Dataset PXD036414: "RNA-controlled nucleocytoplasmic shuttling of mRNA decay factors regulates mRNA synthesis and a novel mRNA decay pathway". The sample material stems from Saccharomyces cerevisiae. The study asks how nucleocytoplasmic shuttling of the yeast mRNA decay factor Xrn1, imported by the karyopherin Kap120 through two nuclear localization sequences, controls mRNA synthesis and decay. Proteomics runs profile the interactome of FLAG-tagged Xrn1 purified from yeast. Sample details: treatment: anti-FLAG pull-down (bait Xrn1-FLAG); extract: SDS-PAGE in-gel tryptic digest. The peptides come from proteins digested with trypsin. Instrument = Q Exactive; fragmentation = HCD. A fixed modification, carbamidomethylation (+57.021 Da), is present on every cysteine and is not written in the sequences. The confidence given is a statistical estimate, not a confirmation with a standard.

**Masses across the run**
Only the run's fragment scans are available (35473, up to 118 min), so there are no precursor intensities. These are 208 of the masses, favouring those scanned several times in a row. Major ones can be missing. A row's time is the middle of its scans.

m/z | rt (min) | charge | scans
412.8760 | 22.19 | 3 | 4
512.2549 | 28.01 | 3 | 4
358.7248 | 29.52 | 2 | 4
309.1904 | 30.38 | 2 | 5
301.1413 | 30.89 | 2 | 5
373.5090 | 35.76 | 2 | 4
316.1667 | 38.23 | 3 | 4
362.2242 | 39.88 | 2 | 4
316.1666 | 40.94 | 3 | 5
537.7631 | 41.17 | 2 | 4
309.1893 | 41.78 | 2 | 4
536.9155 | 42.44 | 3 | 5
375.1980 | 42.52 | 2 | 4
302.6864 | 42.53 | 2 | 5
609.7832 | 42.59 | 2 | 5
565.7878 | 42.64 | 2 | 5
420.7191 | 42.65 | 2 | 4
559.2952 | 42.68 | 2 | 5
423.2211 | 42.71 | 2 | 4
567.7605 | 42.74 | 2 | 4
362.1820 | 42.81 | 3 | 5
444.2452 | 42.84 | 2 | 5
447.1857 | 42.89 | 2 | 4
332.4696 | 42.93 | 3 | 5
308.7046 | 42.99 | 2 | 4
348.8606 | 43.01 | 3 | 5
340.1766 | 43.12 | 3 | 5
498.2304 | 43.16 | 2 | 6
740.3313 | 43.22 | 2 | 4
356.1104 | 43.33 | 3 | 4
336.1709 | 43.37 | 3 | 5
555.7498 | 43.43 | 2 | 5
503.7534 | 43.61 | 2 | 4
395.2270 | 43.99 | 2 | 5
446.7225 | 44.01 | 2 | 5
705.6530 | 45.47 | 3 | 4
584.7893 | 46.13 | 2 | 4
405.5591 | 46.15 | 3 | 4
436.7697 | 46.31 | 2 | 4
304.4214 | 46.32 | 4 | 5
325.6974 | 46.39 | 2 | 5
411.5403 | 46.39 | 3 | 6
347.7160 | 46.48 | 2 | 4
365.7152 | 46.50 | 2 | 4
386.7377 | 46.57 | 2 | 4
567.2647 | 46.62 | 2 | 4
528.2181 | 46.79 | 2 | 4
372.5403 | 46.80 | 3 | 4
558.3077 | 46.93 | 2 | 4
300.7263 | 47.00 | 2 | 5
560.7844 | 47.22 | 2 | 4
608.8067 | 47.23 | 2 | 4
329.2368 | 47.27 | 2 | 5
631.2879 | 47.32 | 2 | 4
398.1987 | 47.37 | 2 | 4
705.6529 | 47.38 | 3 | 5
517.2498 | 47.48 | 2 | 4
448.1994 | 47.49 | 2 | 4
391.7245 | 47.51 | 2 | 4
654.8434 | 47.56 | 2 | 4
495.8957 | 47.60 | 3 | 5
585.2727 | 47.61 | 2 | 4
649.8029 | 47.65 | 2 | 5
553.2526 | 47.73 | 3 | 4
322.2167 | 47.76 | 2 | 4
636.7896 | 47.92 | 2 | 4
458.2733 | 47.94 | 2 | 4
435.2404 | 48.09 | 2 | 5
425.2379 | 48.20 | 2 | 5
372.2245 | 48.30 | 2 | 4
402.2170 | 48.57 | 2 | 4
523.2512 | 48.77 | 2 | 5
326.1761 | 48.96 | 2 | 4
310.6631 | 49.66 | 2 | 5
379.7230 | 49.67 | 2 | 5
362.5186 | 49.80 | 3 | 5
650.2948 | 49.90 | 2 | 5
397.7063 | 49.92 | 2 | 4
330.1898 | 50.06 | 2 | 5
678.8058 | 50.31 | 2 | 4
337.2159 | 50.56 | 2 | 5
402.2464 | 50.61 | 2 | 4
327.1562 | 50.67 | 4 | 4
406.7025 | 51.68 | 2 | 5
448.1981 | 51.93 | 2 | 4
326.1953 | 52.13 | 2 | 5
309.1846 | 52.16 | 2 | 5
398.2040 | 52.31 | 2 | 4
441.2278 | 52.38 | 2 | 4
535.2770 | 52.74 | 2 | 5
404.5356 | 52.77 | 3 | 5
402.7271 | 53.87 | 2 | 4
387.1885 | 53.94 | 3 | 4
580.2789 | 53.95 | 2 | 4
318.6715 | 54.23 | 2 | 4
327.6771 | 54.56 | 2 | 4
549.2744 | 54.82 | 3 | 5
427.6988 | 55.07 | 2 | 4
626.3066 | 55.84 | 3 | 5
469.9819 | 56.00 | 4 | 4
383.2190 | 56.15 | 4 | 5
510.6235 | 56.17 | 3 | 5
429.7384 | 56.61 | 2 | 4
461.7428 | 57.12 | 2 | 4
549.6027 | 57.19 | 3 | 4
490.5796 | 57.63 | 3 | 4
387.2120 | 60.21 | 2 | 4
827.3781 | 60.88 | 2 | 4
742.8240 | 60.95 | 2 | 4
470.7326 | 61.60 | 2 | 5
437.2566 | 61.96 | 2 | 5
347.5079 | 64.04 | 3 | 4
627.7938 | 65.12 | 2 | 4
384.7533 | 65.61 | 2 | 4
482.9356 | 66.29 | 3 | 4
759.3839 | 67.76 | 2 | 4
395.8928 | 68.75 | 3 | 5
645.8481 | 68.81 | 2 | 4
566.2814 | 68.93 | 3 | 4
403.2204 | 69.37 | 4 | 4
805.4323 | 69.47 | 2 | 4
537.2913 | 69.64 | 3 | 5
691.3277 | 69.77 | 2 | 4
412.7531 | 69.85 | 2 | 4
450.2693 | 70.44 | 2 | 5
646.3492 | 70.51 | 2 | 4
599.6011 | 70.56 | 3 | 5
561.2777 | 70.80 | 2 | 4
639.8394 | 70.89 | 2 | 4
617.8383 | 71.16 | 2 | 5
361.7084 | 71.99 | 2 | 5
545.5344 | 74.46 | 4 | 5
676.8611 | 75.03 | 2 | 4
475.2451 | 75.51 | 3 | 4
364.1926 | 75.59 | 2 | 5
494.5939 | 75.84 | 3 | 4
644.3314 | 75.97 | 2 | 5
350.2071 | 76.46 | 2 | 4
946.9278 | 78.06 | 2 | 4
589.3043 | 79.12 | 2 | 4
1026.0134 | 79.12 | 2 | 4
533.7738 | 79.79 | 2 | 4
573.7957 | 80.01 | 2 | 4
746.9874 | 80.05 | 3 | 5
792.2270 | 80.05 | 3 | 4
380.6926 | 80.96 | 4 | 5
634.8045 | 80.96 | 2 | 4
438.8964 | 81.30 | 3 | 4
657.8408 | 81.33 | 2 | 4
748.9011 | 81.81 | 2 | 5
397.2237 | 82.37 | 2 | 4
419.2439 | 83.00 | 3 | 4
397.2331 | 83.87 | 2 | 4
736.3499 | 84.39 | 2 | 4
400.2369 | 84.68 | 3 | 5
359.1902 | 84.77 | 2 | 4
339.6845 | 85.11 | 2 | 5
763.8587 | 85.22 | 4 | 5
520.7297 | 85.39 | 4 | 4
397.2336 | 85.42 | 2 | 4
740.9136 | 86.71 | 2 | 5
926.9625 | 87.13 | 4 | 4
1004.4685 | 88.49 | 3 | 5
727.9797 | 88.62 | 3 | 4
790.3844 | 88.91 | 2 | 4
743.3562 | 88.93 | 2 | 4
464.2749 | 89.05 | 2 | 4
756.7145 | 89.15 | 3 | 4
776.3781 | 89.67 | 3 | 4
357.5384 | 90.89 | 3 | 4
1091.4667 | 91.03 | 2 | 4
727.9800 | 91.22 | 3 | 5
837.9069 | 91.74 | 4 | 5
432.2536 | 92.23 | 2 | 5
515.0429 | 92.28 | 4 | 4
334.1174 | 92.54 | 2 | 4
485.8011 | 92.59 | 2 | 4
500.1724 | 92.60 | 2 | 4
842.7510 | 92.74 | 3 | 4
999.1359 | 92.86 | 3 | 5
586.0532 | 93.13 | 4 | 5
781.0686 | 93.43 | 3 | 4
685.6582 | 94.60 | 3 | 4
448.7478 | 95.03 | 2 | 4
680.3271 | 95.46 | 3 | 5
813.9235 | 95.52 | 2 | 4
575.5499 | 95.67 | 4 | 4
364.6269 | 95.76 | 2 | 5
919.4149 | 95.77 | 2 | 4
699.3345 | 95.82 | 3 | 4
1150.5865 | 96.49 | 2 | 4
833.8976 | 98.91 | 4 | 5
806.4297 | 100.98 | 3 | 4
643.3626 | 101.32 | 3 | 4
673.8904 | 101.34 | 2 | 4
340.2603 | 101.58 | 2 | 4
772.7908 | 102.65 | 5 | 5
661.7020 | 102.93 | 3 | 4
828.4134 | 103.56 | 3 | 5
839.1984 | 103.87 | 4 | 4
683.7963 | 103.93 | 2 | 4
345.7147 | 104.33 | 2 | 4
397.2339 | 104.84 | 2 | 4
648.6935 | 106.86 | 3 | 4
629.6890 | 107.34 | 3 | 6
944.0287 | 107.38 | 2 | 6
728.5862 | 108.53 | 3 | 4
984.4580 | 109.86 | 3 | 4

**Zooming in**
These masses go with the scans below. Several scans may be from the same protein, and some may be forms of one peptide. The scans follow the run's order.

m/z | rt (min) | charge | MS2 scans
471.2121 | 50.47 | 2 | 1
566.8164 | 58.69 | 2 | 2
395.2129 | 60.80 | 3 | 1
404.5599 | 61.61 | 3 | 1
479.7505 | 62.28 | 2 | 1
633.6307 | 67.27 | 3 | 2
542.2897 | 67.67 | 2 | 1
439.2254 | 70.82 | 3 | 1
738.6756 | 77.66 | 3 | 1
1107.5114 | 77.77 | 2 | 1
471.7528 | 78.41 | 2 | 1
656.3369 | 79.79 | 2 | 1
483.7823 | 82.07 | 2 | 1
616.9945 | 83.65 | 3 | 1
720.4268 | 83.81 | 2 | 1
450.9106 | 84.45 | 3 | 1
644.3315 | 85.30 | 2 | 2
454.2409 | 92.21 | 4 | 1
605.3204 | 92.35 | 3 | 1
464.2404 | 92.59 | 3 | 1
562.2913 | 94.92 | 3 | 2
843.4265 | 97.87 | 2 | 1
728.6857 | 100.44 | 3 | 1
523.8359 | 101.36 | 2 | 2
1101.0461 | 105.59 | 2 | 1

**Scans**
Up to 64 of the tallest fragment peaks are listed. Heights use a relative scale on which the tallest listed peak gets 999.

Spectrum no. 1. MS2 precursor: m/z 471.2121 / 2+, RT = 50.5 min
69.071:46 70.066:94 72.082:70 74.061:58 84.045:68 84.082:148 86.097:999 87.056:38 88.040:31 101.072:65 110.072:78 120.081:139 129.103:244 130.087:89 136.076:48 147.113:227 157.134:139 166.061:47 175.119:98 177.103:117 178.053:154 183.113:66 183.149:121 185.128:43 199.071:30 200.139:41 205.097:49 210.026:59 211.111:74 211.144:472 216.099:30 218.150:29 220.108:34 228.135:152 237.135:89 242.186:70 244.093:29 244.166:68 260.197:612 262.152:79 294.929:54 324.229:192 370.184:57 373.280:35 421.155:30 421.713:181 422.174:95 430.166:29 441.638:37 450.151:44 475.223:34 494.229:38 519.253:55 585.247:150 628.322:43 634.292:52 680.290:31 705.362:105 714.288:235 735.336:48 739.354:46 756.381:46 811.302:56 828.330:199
Peptide call: INEYCSR
Confidence: confident, 99%
Fragment matches: 84.045 imm. E-H2O, 86.097 imm. L/I, 87.056 imm. N, 136.076 imm. Y, 175.119 y1, 200.139 a2, 211.111 b2-NH3, 228.135 b2, 262.152 y2, 585.247 y4, 714.288 y5, 811.302 y6-NH3, 828.330 y6

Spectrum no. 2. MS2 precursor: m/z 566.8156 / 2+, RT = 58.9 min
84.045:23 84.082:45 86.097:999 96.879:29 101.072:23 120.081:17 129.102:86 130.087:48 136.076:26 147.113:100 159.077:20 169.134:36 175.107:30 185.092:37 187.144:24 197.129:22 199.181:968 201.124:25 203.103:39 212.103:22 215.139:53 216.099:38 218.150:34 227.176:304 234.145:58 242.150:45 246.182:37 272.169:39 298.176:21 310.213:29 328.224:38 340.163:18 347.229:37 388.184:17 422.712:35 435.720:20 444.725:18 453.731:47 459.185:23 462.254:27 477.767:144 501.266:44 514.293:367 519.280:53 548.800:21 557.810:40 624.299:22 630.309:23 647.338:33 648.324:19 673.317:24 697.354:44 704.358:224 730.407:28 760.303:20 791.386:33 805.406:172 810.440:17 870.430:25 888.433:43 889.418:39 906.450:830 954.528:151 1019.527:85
Peptide call: IITTGQGDISK
Confidence: confident, 99%
Fragment matches: 84.045 imm. Q-NH3, 84.082 imm. K-NH3, 86.097 imm. L/I, 101.072 imm. Q, 129.102 y1-H2O, 130.087 y1-NH3, 147.113 y1, 159.077 int(TG), 175.107 int(TT-CO), 185.092 int(TT-H2O), 187.144 int(IT-CO), 197.129 int(IT-H2O), 199.181 a2, 201.124 int(IS), 203.103 int(TT), 215.139 int(IT), 227.176 b2, 234.145 y2, 310.213 b3-H2O, 328.224 b3, 347.229 y3, 388.184 int(TTGQ), 444.725 y9-H2O(2+), 453.731 y9(2+), 462.254 y4, 501.266 y5-H2O, 519.280 y5, 557.810 prec-H2O(2+), 630.309 y6-NH3, 647.338 y6, 704.358 y7, 805.406 y8, 906.450 y9

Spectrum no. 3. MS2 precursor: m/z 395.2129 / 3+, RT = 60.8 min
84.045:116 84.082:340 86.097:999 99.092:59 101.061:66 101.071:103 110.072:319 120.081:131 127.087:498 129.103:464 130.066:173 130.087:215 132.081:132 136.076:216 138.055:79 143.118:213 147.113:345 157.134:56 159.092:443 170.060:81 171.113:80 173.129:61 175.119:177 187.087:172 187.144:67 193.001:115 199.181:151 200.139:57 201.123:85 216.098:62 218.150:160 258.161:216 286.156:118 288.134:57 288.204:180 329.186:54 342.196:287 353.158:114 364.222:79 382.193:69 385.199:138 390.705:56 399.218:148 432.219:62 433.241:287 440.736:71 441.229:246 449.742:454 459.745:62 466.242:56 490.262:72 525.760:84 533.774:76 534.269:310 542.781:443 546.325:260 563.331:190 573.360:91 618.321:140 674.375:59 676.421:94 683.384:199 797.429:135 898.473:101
Peptide call: VWTNHLSQAK
Confidence: confident, 99%
Fragment matches: 84.045 imm. Q-NH3, 84.082 imm. K-NH3, 86.097 imm. L/I, 101.071 imm. Q, 110.072 imm. H, 129.103 y1-H2O, 130.087 y1-NH3, 147.113 y1, 159.092 imm. W, 200.139 y2-H2O, 201.123 y2-NH3, 216.098 int(TN), 218.150 y2, 258.161 a2, 286.156 b2, 288.134 int(WT), 329.186 y3-NH3, 342.196 y6(2+), 353.158 int(TNH), 390.705 y7-NH3(2+), 399.218 y7(2+), 433.241 y4, 440.736 y8-H2O(2+), 441.229 y8-NH3(2+), 449.742 y8(2+), 466.242 int(TNHL), 533.774 y9-H2O(2+), 534.269 y9-NH3(2+), 542.781 y9(2+), 546.325 y5, 683.384 y6, 797.429 y7, 898.473 y8

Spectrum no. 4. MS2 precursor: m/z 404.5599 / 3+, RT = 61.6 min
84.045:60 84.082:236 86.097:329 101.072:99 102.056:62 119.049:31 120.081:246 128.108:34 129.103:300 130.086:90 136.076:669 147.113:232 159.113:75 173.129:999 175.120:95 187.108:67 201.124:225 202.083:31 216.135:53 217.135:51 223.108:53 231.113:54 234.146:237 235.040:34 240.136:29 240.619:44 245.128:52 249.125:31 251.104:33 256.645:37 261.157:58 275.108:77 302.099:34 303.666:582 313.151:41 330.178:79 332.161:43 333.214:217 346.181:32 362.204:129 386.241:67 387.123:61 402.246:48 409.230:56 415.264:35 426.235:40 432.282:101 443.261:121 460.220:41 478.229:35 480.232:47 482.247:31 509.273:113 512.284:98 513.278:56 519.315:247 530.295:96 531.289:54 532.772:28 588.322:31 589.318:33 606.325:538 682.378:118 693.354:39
Peptide call: KSNLSYSVVSK
Confidence: confident, 99%
Fragment matches: 84.082 imm. K-NH3, 86.097 imm. L/I, 129.103 y1-H2O, 130.086 y1-NH3, 136.076 imm. Y, 147.113 y1, 216.135 b2, 234.146 y2, 256.645 b5-H2O(2+), 313.151 b3-NH3, 330.178 b3, 333.214 y3, 415.264 a4, 426.235 b4-NH3, 432.282 y4, 443.261 b4, 478.229 int(NLSY), 512.284 b5-H2O, 519.315 y5, 530.295 b5, 682.378 y6, 693.354 b6

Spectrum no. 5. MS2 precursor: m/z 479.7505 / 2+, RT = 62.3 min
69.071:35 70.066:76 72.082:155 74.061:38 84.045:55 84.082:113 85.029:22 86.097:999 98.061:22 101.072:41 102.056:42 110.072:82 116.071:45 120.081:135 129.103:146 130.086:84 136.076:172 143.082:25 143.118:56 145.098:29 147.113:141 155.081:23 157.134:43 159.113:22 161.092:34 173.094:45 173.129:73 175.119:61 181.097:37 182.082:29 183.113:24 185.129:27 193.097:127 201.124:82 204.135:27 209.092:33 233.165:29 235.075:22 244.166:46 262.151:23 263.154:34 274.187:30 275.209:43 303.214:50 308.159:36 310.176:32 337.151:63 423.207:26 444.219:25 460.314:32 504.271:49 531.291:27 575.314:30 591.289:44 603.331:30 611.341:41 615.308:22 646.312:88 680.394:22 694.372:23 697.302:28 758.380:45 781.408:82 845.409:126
Peptide call: ISM(ox)STLYK
Confidence: confident, 99%
Fragment matches: 74.061 imm. T, 84.082 imm. K-NH3, 86.097 imm. L/I, 129.103 y1-H2O, 130.086 y1-NH3, 136.076 imm. Y, 147.113 y1, 173.129 a2, 183.113 b2-H2O, 201.124 b2, 235.075 int(SM(ox)), 310.176 y2, 423.207 y7(2+), 611.341 y5, 758.380 y6, 781.408 y7-CH4SO, 845.409 y7

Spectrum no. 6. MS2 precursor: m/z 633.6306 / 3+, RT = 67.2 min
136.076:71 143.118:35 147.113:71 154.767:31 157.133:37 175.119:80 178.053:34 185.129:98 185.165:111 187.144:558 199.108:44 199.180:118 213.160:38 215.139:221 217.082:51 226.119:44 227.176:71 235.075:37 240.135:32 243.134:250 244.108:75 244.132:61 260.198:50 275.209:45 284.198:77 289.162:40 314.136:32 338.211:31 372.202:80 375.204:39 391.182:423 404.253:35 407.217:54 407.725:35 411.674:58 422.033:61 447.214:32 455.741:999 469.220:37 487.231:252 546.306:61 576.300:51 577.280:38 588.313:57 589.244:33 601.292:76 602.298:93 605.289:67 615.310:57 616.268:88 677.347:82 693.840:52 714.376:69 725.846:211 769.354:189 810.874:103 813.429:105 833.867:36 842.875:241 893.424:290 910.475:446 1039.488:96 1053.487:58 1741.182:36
Peptide call: TIM(ox)SPEM(ox)AISETGDEKK
Confidence: confident, 99%
Fragment matches: 147.113 y1, 187.144 a2, 215.139 b2, 275.209 y2, 314.136 int(SPE), 404.253 y3, 447.214 y8(2+), 576.300 y5, 677.347 y6, 693.840 y13-CH4SO(2+), 725.846 y13(2+), 769.354 y14(2+), 810.874 y15-CH4SO(2+), 833.867 y15-H2O(2+), 842.875 y15(2+), 893.424 y8

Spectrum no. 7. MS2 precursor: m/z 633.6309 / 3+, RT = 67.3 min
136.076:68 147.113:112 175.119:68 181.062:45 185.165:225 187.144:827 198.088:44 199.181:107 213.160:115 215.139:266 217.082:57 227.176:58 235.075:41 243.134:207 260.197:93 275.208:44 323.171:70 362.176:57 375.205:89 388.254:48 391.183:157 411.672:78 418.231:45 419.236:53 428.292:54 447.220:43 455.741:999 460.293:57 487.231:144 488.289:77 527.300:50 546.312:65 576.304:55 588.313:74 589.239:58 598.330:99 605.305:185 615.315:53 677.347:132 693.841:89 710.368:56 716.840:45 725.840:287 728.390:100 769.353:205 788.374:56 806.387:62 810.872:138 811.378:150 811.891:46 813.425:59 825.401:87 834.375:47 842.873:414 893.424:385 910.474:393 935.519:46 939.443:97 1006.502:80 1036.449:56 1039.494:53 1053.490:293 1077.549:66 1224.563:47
The same precursor as scan 6 and at about the same time. Recurring here: that scan's y2, y5, y6, y8, y8(2+), y13(2+), y14(2+) and y15(2+).
Peptide call: TIM(ox)SPEM(ox)AISETGDEKK
Confidence: confident, 99%
Fragment matches: 147.113 y1, 187.144 a2, 215.139 b2, 275.208 y2, 362.176 b3, 447.220 y8(2+), 576.304 y5, 677.347 y6, 693.841 y13-CH4SO(2+), 716.840 y13-H2O(2+), 725.840 y13(2+), 769.353 y14(2+), 788.374 y7-H2O, 806.387 y7, 810.872 y15-CH4SO(2+), 811.378 y15-CH4SO(2+) iso1, 842.873 y15(2+), 893.424 y8, 1006.502 y9, 1077.549 y10, 1224.563 y11

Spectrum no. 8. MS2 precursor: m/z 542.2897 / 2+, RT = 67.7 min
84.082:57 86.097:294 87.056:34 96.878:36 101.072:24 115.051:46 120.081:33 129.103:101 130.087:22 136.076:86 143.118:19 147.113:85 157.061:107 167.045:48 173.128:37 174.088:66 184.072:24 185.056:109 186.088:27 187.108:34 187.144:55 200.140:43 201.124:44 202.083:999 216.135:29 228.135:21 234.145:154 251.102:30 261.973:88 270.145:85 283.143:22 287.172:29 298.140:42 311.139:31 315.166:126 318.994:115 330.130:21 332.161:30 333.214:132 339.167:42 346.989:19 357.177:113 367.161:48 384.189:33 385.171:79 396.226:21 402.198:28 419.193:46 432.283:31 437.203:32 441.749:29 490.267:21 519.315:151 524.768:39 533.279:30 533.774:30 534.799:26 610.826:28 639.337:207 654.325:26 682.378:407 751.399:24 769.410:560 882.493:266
Relative to scan 4, the neutral mass is about 128.09 Da lighter. The peaks in common include that scan's y1, y2, y3, y4, y5 and y6. Shifted by that mass: that scan's b3 to 202.083 (b2 here), b4 to 315.166 (b3 here), b5 to 402.198 (b4 here).
Peptide call: SNLSYSVVSK
Confidence: confident, 99%
Fragment matches: 84.082 imm. K-NH3, 86.097 imm. L/I, 87.056 imm. N, 129.103 y1-H2O, 130.087 y1-NH3, 136.076 imm. Y, 147.113 y1, 173.128 int(LS-CO), 174.088 a2, 184.072 b2-H2O, 185.056 b2-NH3, 187.108 int(SV), 200.140 int(NL-CO), 201.124 int(LS), 202.083 b2, 216.135 y2-H2O, 228.135 int(NL), 234.145 y2, 251.102 int(SY), 287.172 a3, 298.140 b3-NH3, 315.166 b3, 333.214 y3, 384.189 b4-H2O, 385.171 b4-NH3, 402.198 b4, 432.283 y4, 437.203 int(SYSV), 441.749 y8(2+), 519.315 y5, 533.279 prec-H2O(2+), 533.774 prec-NH3(2+), 682.378 y6, 751.399 y7-H2O, 769.410 y7, 882.493 y8

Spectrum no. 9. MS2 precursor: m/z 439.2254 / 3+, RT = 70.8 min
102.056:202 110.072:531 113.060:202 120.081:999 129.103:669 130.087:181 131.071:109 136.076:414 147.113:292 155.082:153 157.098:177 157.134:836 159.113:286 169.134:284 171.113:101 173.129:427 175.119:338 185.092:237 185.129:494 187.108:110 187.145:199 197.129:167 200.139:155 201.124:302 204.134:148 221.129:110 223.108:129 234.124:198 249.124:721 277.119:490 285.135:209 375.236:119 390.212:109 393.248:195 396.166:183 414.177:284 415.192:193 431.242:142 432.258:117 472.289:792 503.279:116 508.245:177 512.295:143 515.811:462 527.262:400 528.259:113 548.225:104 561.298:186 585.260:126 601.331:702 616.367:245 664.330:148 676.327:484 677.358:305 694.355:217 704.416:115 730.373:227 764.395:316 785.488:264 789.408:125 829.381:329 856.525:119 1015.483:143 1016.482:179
Peptide call: HFEILDEERK
Confidence: confident, 99%
Fragment matches: 102.056 imm. E, 110.072 imm. H, 120.081 imm. F, 129.103 y1-H2O, 130.087 y1-NH3, 147.113 y1, 285.135 b2, 396.166 b3-H2O, 414.177 b3, 415.192 int(EER), 432.258 y3, 527.262 b4, 561.298 y4, 676.327 y5, 789.408 y6

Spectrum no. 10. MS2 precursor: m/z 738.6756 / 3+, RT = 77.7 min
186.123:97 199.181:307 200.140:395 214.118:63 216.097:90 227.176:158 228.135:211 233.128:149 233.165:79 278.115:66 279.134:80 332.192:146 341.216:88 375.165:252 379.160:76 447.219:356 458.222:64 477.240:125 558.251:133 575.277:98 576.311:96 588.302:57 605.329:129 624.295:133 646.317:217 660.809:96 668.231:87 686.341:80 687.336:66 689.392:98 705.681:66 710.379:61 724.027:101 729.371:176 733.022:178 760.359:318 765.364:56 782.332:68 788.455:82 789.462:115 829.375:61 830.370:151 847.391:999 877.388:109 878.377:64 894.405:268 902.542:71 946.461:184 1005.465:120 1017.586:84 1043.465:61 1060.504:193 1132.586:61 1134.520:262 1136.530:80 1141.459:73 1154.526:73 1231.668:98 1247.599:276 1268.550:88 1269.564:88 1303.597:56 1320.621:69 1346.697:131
Peptide call: LITNYCEPYNVSNAQN(deam)GQK
Confidence: confident, 99%
Fragment matches: 186.123 int(NV-CO), 199.181 a2, 214.118 int(NV), 216.097 int(TN), 227.176 b2, 278.115 int(NY), 332.192 y3, 375.165 int(PYN), 379.160 int(TNY), 447.219 y4, 558.251 y5-NH3, 575.277 y5, 588.302 b5-NH3, 605.329 b5, 646.317 y6, 660.809 y12(2+), 760.359 y7, 765.364 b6, 829.375 y8-H2O, 830.370 y8-NH3, 847.391 y8, 877.388 b7-NH3, 878.377 y15-NH3(2+), 894.405 b7, 946.461 y9, 1043.465 y10-NH3, 1060.504 y10, 1154.526 b9, 1268.550 b10, 1269.564 b10 iso1, 1303.597 y12-NH3, 1320.621 y12

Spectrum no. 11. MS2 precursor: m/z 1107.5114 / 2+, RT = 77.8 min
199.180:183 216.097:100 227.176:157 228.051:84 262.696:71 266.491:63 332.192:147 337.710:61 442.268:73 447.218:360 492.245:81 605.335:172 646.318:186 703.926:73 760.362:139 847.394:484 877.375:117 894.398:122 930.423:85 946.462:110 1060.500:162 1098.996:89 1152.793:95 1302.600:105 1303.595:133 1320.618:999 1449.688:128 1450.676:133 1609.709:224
Same neutral mass as scan 10, at another charge and at about the same time. Recurring here: scan 10's y3, y4, y6, y7, y8, y9, y10 and y12.
Peptide call: LITNYCEPYNVSNAQN(deam)GQK
Confidence: confident, 98%
Fragment matches: 199.180 a2, 216.097 int(TN), 227.176 b2, 332.192 y3, 442.268 b4, 447.218 y4, 492.245 int(ITNY), 605.335 b5, 646.318 y6, 760.362 y7, 847.394 y8, 877.375 b7-NH3, 894.398 b7, 946.462 y9, 1060.500 y10, 1098.996 prec-NH3(2+), 1302.600 y12-H2O, 1303.595 y12-NH3, 1320.618 y12, 1449.688 y13, 1609.709 y14

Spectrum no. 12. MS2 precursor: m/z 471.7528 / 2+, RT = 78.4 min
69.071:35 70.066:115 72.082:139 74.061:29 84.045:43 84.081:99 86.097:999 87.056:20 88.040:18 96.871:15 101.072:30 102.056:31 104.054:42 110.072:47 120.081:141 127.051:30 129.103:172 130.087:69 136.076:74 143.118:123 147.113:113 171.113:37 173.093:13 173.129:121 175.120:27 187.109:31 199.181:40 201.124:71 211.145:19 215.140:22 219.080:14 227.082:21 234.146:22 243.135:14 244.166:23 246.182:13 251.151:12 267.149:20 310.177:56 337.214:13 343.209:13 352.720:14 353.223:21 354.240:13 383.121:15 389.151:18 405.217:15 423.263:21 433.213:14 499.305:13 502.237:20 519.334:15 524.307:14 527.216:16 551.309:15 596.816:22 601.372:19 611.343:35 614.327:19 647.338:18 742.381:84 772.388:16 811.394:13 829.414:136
Compared with scan 5, this peptide measures about 16.00 Da lighter. The peaks in common include that scan's b2, y1, y2 and y5. Moved by the same mass: that scan's y6 to 742.381, y7 to 829.414.
Peptide call: ISMSTLYK
Confidence: confident, 99%
Fragment matches: 74.061 imm. T, 84.081 imm. K-NH3, 86.097 imm. L/I, 104.054 imm. M, 129.103 y1-H2O, 130.087 y1-NH3, 136.076 imm. Y, 147.113 y1, 173.129 a2, 201.124 b2, 215.140 int(TL), 219.080 int(SM), 310.177 y2, 423.263 y3, 433.213 int(MSTL), 502.237 b5-H2O, 524.307 y4, 611.343 y5, 742.381 y6, 829.414 y7

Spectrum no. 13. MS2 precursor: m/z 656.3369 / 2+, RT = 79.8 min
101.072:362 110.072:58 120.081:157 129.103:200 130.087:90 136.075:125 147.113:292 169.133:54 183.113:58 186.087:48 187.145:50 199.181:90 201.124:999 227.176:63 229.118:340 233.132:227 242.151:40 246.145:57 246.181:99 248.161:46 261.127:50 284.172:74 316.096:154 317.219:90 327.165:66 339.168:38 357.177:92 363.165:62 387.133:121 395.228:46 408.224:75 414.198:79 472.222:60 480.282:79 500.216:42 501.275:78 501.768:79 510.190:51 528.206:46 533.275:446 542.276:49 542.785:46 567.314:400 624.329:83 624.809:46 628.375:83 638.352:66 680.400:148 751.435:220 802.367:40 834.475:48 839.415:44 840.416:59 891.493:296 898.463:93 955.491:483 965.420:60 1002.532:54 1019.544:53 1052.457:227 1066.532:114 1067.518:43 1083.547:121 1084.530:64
Peptide call: DIQGM(ox)AISYAVK
Confidence: confident, 99%
Fragment matches: 101.072 imm. Q, 129.103 y1-H2O, 130.087 y1-NH3, 136.075 imm. Y, 147.113 y1, 186.087 int(QG), 201.124 a2, 229.118 b2, 242.151 int(IQ), 246.181 y2, 317.219 y3, 339.168 b3-H2O, 357.177 b3, 414.198 b4, 480.282 y4, 533.275 y10-H2O(2+), 542.276 y10(2+), 567.314 y5, 680.400 y6, 751.435 y7, 834.475 y8-CH4SO, 891.493 y9-CH4SO, 898.463 y8, 955.491 y9, 1066.532 y10-NH3, 1083.547 y10

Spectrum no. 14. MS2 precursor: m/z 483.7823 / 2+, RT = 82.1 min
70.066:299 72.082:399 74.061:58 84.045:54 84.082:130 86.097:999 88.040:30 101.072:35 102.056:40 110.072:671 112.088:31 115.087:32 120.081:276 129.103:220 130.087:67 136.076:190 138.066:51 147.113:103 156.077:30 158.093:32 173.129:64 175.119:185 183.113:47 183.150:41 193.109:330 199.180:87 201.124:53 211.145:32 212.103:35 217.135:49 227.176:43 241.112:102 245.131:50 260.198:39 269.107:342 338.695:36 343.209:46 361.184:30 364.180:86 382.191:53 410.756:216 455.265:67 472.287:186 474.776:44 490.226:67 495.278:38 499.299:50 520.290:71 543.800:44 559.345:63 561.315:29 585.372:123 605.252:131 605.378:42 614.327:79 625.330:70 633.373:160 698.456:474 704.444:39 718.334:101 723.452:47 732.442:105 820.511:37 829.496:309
Peptide call: HMLLPSLR
Confidence: confident, 99%
Fragment matches: 70.066 imm. P, 86.097 imm. L/I, 110.072 imm. H, 112.088 imm. R-NH3, 158.093 y1-NH3, 173.129 int(SL-CO), 175.119 y1, 183.113 int(SL-H2O), 183.150 int(LP-CO), 199.180 int(LL-CO), 201.124 int(SL), 211.145 int(LP), 217.135 int(ML-CO), 227.176 int(LL), 241.112 a2, 245.131 int(ML), 269.107 b2, 364.180 b3-H2O, 382.191 b3, 455.265 y4-NH3, 472.287 y4, 474.776 prec-H2O(2+), 495.278 b4, 585.372 y5, 698.456 y6, 829.496 y7
Another precursor seems to contribute: RVTYLVLDEADR (3+), giving 361.184 y3, 490.226 y4, 520.290 b4, 605.252 y5, 633.373 b5, 718.334 y6, 732.442 b6

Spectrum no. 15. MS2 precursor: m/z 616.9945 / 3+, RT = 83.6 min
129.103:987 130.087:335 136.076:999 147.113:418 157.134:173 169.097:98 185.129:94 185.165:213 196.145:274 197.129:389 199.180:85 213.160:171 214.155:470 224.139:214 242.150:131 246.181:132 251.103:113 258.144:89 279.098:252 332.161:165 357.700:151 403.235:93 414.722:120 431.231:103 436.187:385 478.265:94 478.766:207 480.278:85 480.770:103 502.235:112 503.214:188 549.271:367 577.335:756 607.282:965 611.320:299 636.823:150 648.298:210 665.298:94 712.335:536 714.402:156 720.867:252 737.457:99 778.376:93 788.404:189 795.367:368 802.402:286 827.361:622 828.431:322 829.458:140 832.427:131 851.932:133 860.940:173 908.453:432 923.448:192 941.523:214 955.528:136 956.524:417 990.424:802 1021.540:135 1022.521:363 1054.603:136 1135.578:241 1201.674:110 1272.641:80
Peptide call: KGPDSYFLINHPAYVK
Confidence: confident, 99%
Fragment matches: 129.103 y1-H2O, 130.087 y1-NH3, 136.076 imm. Y, 147.113 y1, 169.097 b2-NH3, 246.181 y2, 251.103 int(SY), 332.161 int(PAY), 357.700 y6(2+), 414.722 y7(2+), 431.231 int(PAYV), 480.278 y4, 577.335 y5, 611.320 prec-NH3(3+), 636.823 b11(2+), 648.298 b6, 720.867 b13(2+), 795.367 b7, 802.402 b14(2+), 828.431 y7, 832.427 y14(2+), 851.932 b15(2+), 860.940 y15(2+), 908.453 b8, 941.523 y8, 1021.540 b9, 1054.603 y9, 1135.578 b10, 1201.674 y10, 1272.641 b11

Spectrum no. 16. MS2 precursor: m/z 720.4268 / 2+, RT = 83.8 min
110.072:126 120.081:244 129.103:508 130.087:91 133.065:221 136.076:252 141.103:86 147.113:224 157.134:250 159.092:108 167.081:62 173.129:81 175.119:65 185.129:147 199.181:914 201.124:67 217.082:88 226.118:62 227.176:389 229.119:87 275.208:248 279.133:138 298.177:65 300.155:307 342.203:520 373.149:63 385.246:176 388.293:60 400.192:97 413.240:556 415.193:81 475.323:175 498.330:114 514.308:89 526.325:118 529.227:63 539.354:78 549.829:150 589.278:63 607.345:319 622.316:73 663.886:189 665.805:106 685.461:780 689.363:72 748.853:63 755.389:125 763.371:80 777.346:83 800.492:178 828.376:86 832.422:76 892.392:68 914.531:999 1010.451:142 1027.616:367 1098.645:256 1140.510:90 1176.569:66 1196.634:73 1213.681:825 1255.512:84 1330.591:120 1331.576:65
Peptide call: LLDAINDPISIKK
Confidence: confident, 99%
Fragment matches: 129.103 y1-H2O, 130.087 y1-NH3, 147.113 y1, 157.134 int(AI-CO), 173.129 int(IS-CO), 185.129 int(AI), 199.181 a2, 201.124 int(IS), 227.176 b2, 229.119 int(LD), 275.208 y2, 298.177 int(PIS), 300.155 int(LDA), 342.203 b3, 385.246 a4, 388.293 y3, 413.240 b4, 475.323 y4, 498.330 a5, 514.308 y9(2+), 526.325 b5, 539.354 int(PISIK), 549.829 y10(2+), 607.345 y11(2+), 663.886 y12(2+), 685.461 y6, 755.389 b7, 800.492 y7, 914.531 y8, 1027.616 y9, 1098.645 y10, 1213.681 y11

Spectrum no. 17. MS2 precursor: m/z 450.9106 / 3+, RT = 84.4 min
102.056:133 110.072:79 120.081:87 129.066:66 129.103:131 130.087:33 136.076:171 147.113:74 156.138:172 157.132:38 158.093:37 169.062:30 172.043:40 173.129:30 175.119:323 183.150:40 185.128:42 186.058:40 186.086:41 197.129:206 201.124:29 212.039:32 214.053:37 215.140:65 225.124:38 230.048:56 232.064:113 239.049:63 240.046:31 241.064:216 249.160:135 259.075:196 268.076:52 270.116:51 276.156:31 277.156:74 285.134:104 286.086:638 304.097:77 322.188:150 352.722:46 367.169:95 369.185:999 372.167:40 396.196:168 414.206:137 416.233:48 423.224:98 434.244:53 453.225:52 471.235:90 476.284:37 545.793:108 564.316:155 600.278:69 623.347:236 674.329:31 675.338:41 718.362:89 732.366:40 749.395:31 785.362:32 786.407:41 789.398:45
Peptide call: EIEDKISIFEK
Confidence: probable, 90%
Fragment matches: 102.056 a1, 120.081 imm. F, 129.103 y1-H2O, 130.087 y1-NH3, 147.113 y1, 215.140 a2, 225.124 b2-H2O, 276.156 y2, 423.224 y3, 545.793 y9-H2O(2+), 623.347 y5
Another precursor seems to contribute: HFSVEGQLEFR (3+), giving 175.119 y1, 285.134 b2, 322.188 y2, 372.167 b3, 471.235 b4, 564.316 y4, 600.278 b5, 749.395 y6, 785.362 b7

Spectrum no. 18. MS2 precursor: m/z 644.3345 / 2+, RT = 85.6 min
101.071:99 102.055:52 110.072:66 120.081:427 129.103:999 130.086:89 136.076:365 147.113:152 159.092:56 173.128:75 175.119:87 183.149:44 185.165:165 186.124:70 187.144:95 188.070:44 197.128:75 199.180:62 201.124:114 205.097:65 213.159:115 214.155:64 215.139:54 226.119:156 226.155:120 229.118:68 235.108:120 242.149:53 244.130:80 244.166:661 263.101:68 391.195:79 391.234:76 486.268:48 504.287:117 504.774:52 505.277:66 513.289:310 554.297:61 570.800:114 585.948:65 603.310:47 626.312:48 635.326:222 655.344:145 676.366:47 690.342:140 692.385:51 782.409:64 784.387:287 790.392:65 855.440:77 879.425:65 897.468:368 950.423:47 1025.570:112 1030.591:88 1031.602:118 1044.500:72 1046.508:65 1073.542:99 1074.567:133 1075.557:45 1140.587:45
Peptide call: FDKLETYFPK
Confidence: confident, 99%
Fragment matches: 102.055 imm. E, 120.081 imm. F, 129.103 y1-H2O, 130.086 y1-NH3, 136.076 imm. Y, 147.113 y1, 226.155 y2-H2O, 235.108 a2, 244.130 int(DK), 244.166 y2, 263.101 b2, 391.195 b3, 391.234 y3, 486.268 b4-H2O, 504.287 b4, 504.774 y8-NH3(2+), 513.289 y8(2+), 554.297 y4, 570.800 y9(2+), 635.326 prec-H2O(2+), 655.344 y5, 784.387 y6, 879.425 b7-H2O, 897.468 y7, 1025.570 y8, 1044.500 b8, 1140.587 y9

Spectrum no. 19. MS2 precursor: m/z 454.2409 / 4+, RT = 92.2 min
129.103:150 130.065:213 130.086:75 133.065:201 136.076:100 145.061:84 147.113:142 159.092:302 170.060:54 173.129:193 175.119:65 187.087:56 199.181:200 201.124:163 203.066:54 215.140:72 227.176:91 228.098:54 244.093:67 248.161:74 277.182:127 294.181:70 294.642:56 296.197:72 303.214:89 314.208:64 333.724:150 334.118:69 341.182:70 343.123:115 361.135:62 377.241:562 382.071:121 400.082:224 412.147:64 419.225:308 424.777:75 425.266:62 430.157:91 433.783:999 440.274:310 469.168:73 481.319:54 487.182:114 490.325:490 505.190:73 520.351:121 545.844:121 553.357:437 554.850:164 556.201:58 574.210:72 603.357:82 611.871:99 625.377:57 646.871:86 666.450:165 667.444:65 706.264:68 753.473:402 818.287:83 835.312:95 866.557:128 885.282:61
Peptide call: SN(deam)GTSGSNELLSILHRK
Confidence: confident, 98%
Fragment matches: 129.103 y1-H2O, 130.086 y1-NH3, 145.061 int(SG), 147.113 y1, 173.129 int(LS-CO), 199.181 int(LL-CO), 201.124 int(LS), 203.066 b2, 227.176 int(LL), 244.093 int(NE), 277.182 y4(2+), 296.197 int(LLS-H2O), 303.214 y2, 314.208 int(LLS), 333.724 y5(2+), 343.123 b4-H2O, 361.135 b4, 377.241 y6(2+), 424.777 y7-H2O(2+), 425.266 y7-NH3(2+), 430.157 b5-H2O, 433.783 y7(2+), 440.274 y3, 481.319 y8-H2O(2+), 487.182 b6-H2O, 490.325 y8(2+), 505.190 b6, 545.844 y9-H2O(2+), 553.357 y4, 554.850 y9(2+), 574.210 b7-H2O, 603.357 y10-NH3(2+), 611.871 y10(2+), 646.871 y11-NH3(2+), 706.264 b8, 753.473 y6, 818.287 b9-NH3, 835.312 b9, 866.557 y7

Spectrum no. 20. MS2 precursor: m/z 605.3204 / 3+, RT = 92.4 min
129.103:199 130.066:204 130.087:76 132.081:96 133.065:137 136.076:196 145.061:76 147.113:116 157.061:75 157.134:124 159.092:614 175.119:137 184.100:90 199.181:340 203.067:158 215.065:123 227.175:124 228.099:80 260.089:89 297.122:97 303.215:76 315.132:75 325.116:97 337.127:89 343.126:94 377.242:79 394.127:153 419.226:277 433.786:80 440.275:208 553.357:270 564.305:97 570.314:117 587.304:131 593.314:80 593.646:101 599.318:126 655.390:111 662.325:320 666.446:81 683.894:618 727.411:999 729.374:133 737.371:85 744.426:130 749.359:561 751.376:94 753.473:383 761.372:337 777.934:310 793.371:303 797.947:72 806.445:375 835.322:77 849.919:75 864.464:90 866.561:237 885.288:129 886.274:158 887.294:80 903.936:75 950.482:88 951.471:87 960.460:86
Same neutral mass as scan 19, in a different charge state and at about the same time. The peaks in common include scan 19's y1, y2, y3, y4, y6, y6(2+), y7 and y7(2+).
Peptide call: SN(deam)GTSGSNELLSILHRK
Confidence: confident, 98%
Fragment matches: 129.103 y1-H2O, 130.087 y1-NH3, 145.061 int(SG), 147.113 y1, 199.181 int(LL-CO), 203.067 b2, 227.175 int(LL), 260.089 b3, 303.215 y2, 343.126 b4-H2O, 377.242 y6(2+), 433.786 y7(2+), 440.275 y3, 553.357 y4, 599.318 prec-H2O(3+), 655.390 y11(2+), 666.446 y5, 683.894 y12(2+), 727.411 y13(2+), 753.473 y6, 777.934 y14(2+), 806.445 y15(2+), 866.561 y7

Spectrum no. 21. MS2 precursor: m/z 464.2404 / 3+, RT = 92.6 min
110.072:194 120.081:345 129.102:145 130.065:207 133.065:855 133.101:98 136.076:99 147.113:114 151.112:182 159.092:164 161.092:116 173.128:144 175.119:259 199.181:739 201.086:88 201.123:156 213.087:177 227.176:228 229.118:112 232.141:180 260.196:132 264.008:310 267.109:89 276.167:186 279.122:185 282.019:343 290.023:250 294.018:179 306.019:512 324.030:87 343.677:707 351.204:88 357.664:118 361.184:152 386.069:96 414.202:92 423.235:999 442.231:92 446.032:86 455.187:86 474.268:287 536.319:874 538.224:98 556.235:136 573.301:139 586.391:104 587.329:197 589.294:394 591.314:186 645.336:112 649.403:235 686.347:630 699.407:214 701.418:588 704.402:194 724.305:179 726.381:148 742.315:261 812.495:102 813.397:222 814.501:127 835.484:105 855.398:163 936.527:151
Peptide call: TSEHTWIIFTR
Confidence: confident, 99%
Fragment matches: 110.072 imm. H, 120.081 imm. F, 159.092 imm. W, 161.092 a2, 175.119 y1, 276.167 y2, 423.235 y3, 455.187 b4, 536.319 y4, 538.224 b5-H2O, 556.235 b5, 645.336 y10(2+), 649.403 y5, 724.305 b6-H2O, 742.315 b6, 835.484 y6, 855.398 b7, 936.527 y7

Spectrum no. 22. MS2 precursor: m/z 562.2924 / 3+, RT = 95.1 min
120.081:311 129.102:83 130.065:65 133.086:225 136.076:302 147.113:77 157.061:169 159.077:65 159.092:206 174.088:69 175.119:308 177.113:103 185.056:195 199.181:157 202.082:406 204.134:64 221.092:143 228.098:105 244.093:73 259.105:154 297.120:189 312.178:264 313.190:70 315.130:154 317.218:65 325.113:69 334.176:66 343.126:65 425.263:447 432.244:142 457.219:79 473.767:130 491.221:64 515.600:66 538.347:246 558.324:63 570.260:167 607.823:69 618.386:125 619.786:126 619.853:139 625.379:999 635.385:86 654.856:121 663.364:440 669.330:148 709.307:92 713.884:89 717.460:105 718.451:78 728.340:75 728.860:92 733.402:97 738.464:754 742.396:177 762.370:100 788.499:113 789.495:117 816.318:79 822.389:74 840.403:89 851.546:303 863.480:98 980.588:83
Peptide call: SNGTSGSNELLSILHR
Confidence: confident, 99%
Fragment matches: 159.077 int(GT), 174.088 a2, 175.119 y1, 185.056 b2-NH3, 202.082 b2, 244.093 int(NE), 259.105 b3, 312.178 y2, 313.190 y5(2+), 343.126 b4-NH3, 425.263 y3, 538.347 y4, 619.853 y11(2+), 625.379 y5, 654.856 y12-NH3(2+), 663.364 y12(2+), 713.884 y13(2+), 738.464 y6, 742.396 y14(2+), 816.318 b9-H2O, 851.546 y7, 980.588 y8

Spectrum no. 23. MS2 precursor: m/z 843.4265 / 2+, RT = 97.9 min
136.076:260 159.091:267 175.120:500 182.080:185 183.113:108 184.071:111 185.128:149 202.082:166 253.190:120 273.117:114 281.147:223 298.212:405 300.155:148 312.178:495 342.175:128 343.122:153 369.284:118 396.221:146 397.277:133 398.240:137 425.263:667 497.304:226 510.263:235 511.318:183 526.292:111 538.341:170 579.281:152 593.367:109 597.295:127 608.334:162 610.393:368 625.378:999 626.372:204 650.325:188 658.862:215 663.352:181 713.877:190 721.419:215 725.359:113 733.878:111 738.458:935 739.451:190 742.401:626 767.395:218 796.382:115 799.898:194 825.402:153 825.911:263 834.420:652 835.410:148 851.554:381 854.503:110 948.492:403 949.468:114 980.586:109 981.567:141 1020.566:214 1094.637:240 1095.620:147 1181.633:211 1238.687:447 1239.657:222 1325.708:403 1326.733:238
Compared with scan 22, the neutral mass is about 0.98 Da heavier. The peaks in common include that scan's y4, y5, y6, y7, y8, y12(2+), y13(2+) and y14(2+).
Peptide call: SN(deam)GTSGSNELLSILHR
Confidence: probable, 95%
Fragment matches: 175.120 y1, 184.071 int(SN-H2O), 202.082 int(SN), 312.178 y2, 343.122 b4-H2O, 425.263 y3, 538.341 y4, 625.378 y5, 663.352 y12(2+), 713.877 y13(2+), 733.878 y14-NH3(2+), 738.458 y6, 742.401 y14(2+), 799.898 y15(2+), 834.420 prec-H2O(2+), 851.554 y7, 980.586 y8, 1094.637 y9, 1238.687 y11, 1325.708 y12

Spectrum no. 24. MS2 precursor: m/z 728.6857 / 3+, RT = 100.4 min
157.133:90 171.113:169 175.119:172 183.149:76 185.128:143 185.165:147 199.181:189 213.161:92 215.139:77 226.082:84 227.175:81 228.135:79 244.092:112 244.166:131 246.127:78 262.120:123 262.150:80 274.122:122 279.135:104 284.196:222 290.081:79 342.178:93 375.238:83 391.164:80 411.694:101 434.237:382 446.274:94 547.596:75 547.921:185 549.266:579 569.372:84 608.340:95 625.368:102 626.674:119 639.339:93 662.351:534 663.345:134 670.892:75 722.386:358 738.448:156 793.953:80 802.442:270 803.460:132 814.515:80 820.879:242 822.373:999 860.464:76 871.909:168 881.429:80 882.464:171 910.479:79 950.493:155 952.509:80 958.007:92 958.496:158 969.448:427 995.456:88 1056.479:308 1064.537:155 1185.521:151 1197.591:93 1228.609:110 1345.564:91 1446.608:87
Peptide call: VALINNLTCESFCLDSATR
Confidence: confident, 99%
Fragment matches: 157.133 int(AL-CO), 171.113 b2, 175.119 y1, 185.128 int(AL), 199.181 int(LI-CO), 215.139 int(LT), 227.175 int(LI), 228.135 int(IN), 246.127 int(CL-CO), 274.122 int(CL), 284.196 b3, 290.081 int(CE), 342.178 int(INN), 411.694 y7(2+), 434.237 y4, 549.266 y5, 608.340 b6-NH3, 625.368 b6, 662.351 y6, 738.448 b7, 822.373 y7, 969.448 y8, 1056.479 y9, 1185.521 y10, 1197.591 b11-H2O, 1345.564 y11, 1446.608 y12

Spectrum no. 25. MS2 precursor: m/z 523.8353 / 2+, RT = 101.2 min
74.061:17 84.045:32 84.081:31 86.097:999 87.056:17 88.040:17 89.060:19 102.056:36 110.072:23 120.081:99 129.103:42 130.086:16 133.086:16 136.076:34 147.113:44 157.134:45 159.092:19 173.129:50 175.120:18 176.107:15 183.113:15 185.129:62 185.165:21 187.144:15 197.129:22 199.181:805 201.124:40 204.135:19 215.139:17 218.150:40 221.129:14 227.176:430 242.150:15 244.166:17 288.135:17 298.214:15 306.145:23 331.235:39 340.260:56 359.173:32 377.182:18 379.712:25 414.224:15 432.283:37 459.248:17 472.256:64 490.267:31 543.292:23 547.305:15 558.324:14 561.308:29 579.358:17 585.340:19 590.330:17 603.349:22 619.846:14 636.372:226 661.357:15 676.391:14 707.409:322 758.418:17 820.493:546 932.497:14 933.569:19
Peptide call: LIIAGFTIAK
Confidence: confident, 99%
Fragment matches: 74.061 imm. T, 84.081 imm. K-NH3, 86.097 imm. L/I, 120.081 imm. F, 129.103 y1-H2O, 130.086 y1-NH3, 147.113 y1, 157.134 int(IA-CO), 185.129 int(IA), 187.144 int(TI-CO), 197.129 int(TI-H2O), 199.181 a2, 201.124 y2-NH3, 215.139 int(TI), 218.150 y2, 227.176 b2, 242.150 int(IAG), 288.135 int(GFT-H2O), 298.214 int(IIA), 306.145 int(GFT), 331.235 y3, 340.260 b3, 377.182 int(AGFT), 432.283 y4, 636.372 y6, 707.409 y7, 820.493 y8, 933.569 y9

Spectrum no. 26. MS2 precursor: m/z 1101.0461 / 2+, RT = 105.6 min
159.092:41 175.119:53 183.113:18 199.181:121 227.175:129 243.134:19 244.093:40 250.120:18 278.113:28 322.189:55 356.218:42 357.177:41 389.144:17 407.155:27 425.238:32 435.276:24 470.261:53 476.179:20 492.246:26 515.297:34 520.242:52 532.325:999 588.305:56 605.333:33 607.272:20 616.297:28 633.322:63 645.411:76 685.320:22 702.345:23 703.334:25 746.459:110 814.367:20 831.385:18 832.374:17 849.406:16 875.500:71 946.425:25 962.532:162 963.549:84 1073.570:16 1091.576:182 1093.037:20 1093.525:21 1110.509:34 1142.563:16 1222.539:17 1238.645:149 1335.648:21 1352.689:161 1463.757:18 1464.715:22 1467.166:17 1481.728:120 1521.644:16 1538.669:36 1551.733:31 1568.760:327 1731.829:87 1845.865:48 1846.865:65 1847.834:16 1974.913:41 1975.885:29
Peptide call: ILENYSENFESETIPLFR
Confidence: confident, 99%
Fragment matches: 175.119 y1, 199.181 a2, 227.175 b2, 243.134 int(LE), 244.093 int(EN), 250.120 int(NY-CO), 278.113 int(NY), 322.189 y2, 356.218 b3, 357.177 int(LEN), 389.144 int(ENY-H2O), 407.155 int(ENY), 435.276 y3, 470.261 b4, 515.297 y4-NH3, 520.242 int(LENY), 532.325 y4, 605.333 a5, 616.297 b5-NH3, 633.322 b5, 645.411 y5, 702.345 b6-H2O, 703.334 b6-NH3, 746.459 y6, 831.385 b7-H2O, 832.374 b7-NH3, 849.406 b7, 875.500 y7, 946.425 b8-NH3, 962.532 y8, 1073.570 y9-H2O, 1091.576 y9, 1110.509 b9, 1222.539 b10-NH3, 1238.645 y10, 1335.648 y11-NH3, 1352.689 y11, 1464.715 y12-NH3, 1481.728 y12, 1538.669 b13-H2O, 1551.733 y13-NH3, 1568.760 y13, 1731.829 y14, 1845.865 y15, 1846.865 y15 iso1, 1974.913 y16

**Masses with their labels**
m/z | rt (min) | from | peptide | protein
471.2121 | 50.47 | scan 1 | INEYCSR | URB2
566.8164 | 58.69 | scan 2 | IITTGQGDISK | URB2
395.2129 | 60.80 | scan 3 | VWTNHLSQAK | URB2
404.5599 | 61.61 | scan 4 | KSNLSYSVVSK | URB2
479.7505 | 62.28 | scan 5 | ISM(ox)STLYK | URB2
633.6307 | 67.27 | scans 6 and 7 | TIM(ox)SPEM(ox)AISETGDEKK | URB2
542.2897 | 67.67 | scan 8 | SNLSYSVVSK | URB2
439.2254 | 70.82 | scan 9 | HFEILDEERK | URB2
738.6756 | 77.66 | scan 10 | LITNYCEPYNVSNAQN(deam)GQK | URB2
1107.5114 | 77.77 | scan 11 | LITNYCEPYNVSNAQN(deam)GQK | URB2
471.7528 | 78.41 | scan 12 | ISMSTLYK | URB2
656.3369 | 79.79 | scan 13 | DIQGM(ox)AISYAVK | URB2
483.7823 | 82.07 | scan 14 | HMLLPSLR | URB2
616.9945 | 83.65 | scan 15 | KGPDSYFLINHPAYVK | URB2
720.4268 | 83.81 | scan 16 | LLDAINDPISIKK | URB2
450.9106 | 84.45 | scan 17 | EIEDKISIFEK | URB2
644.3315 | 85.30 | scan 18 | FDKLETYFPK | URB2
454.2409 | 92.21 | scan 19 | SN(deam)GTSGSNELLSILHRK | DCP2
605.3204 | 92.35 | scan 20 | SN(deam)GTSGSNELLSILHRK | DCP2
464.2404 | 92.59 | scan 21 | TSEHTWIIFTR | URB2
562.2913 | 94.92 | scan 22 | SNGTSGSNELLSILHR | DCP2
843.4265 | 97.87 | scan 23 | SN(deam)GTSGSNELLSILHR | DCP2
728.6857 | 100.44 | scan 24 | VALINNLTCESFCLDSATR | URB2
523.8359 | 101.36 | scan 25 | LIIAGFTIAK | URB2
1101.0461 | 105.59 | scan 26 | ILENYSENFESETIPLFR | URB2

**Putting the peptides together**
- Scans 1, 2, 3, 4, 5, 6, 7, 8, 9, 10, 11, 12, 13, 14, 15, 16, 17, 18, 21, 24, 25 and 26: 19 peptides of Nucleolar pre-ribosomal-associated protein 2 (URB2, P47108). These scans cover residues 38-47, 70-93, 193-200, 383-405, 547-566, 644-662, 689-726, 754-763, 773-821 and 1067-1085 of its 1174 residues.
- Scans 19, 20, 22 and 23: 2 peptides of m7GpppN-mRNA hydrolase (DCP2, P53550). These scans cover residues 954-970 of its 970 residues.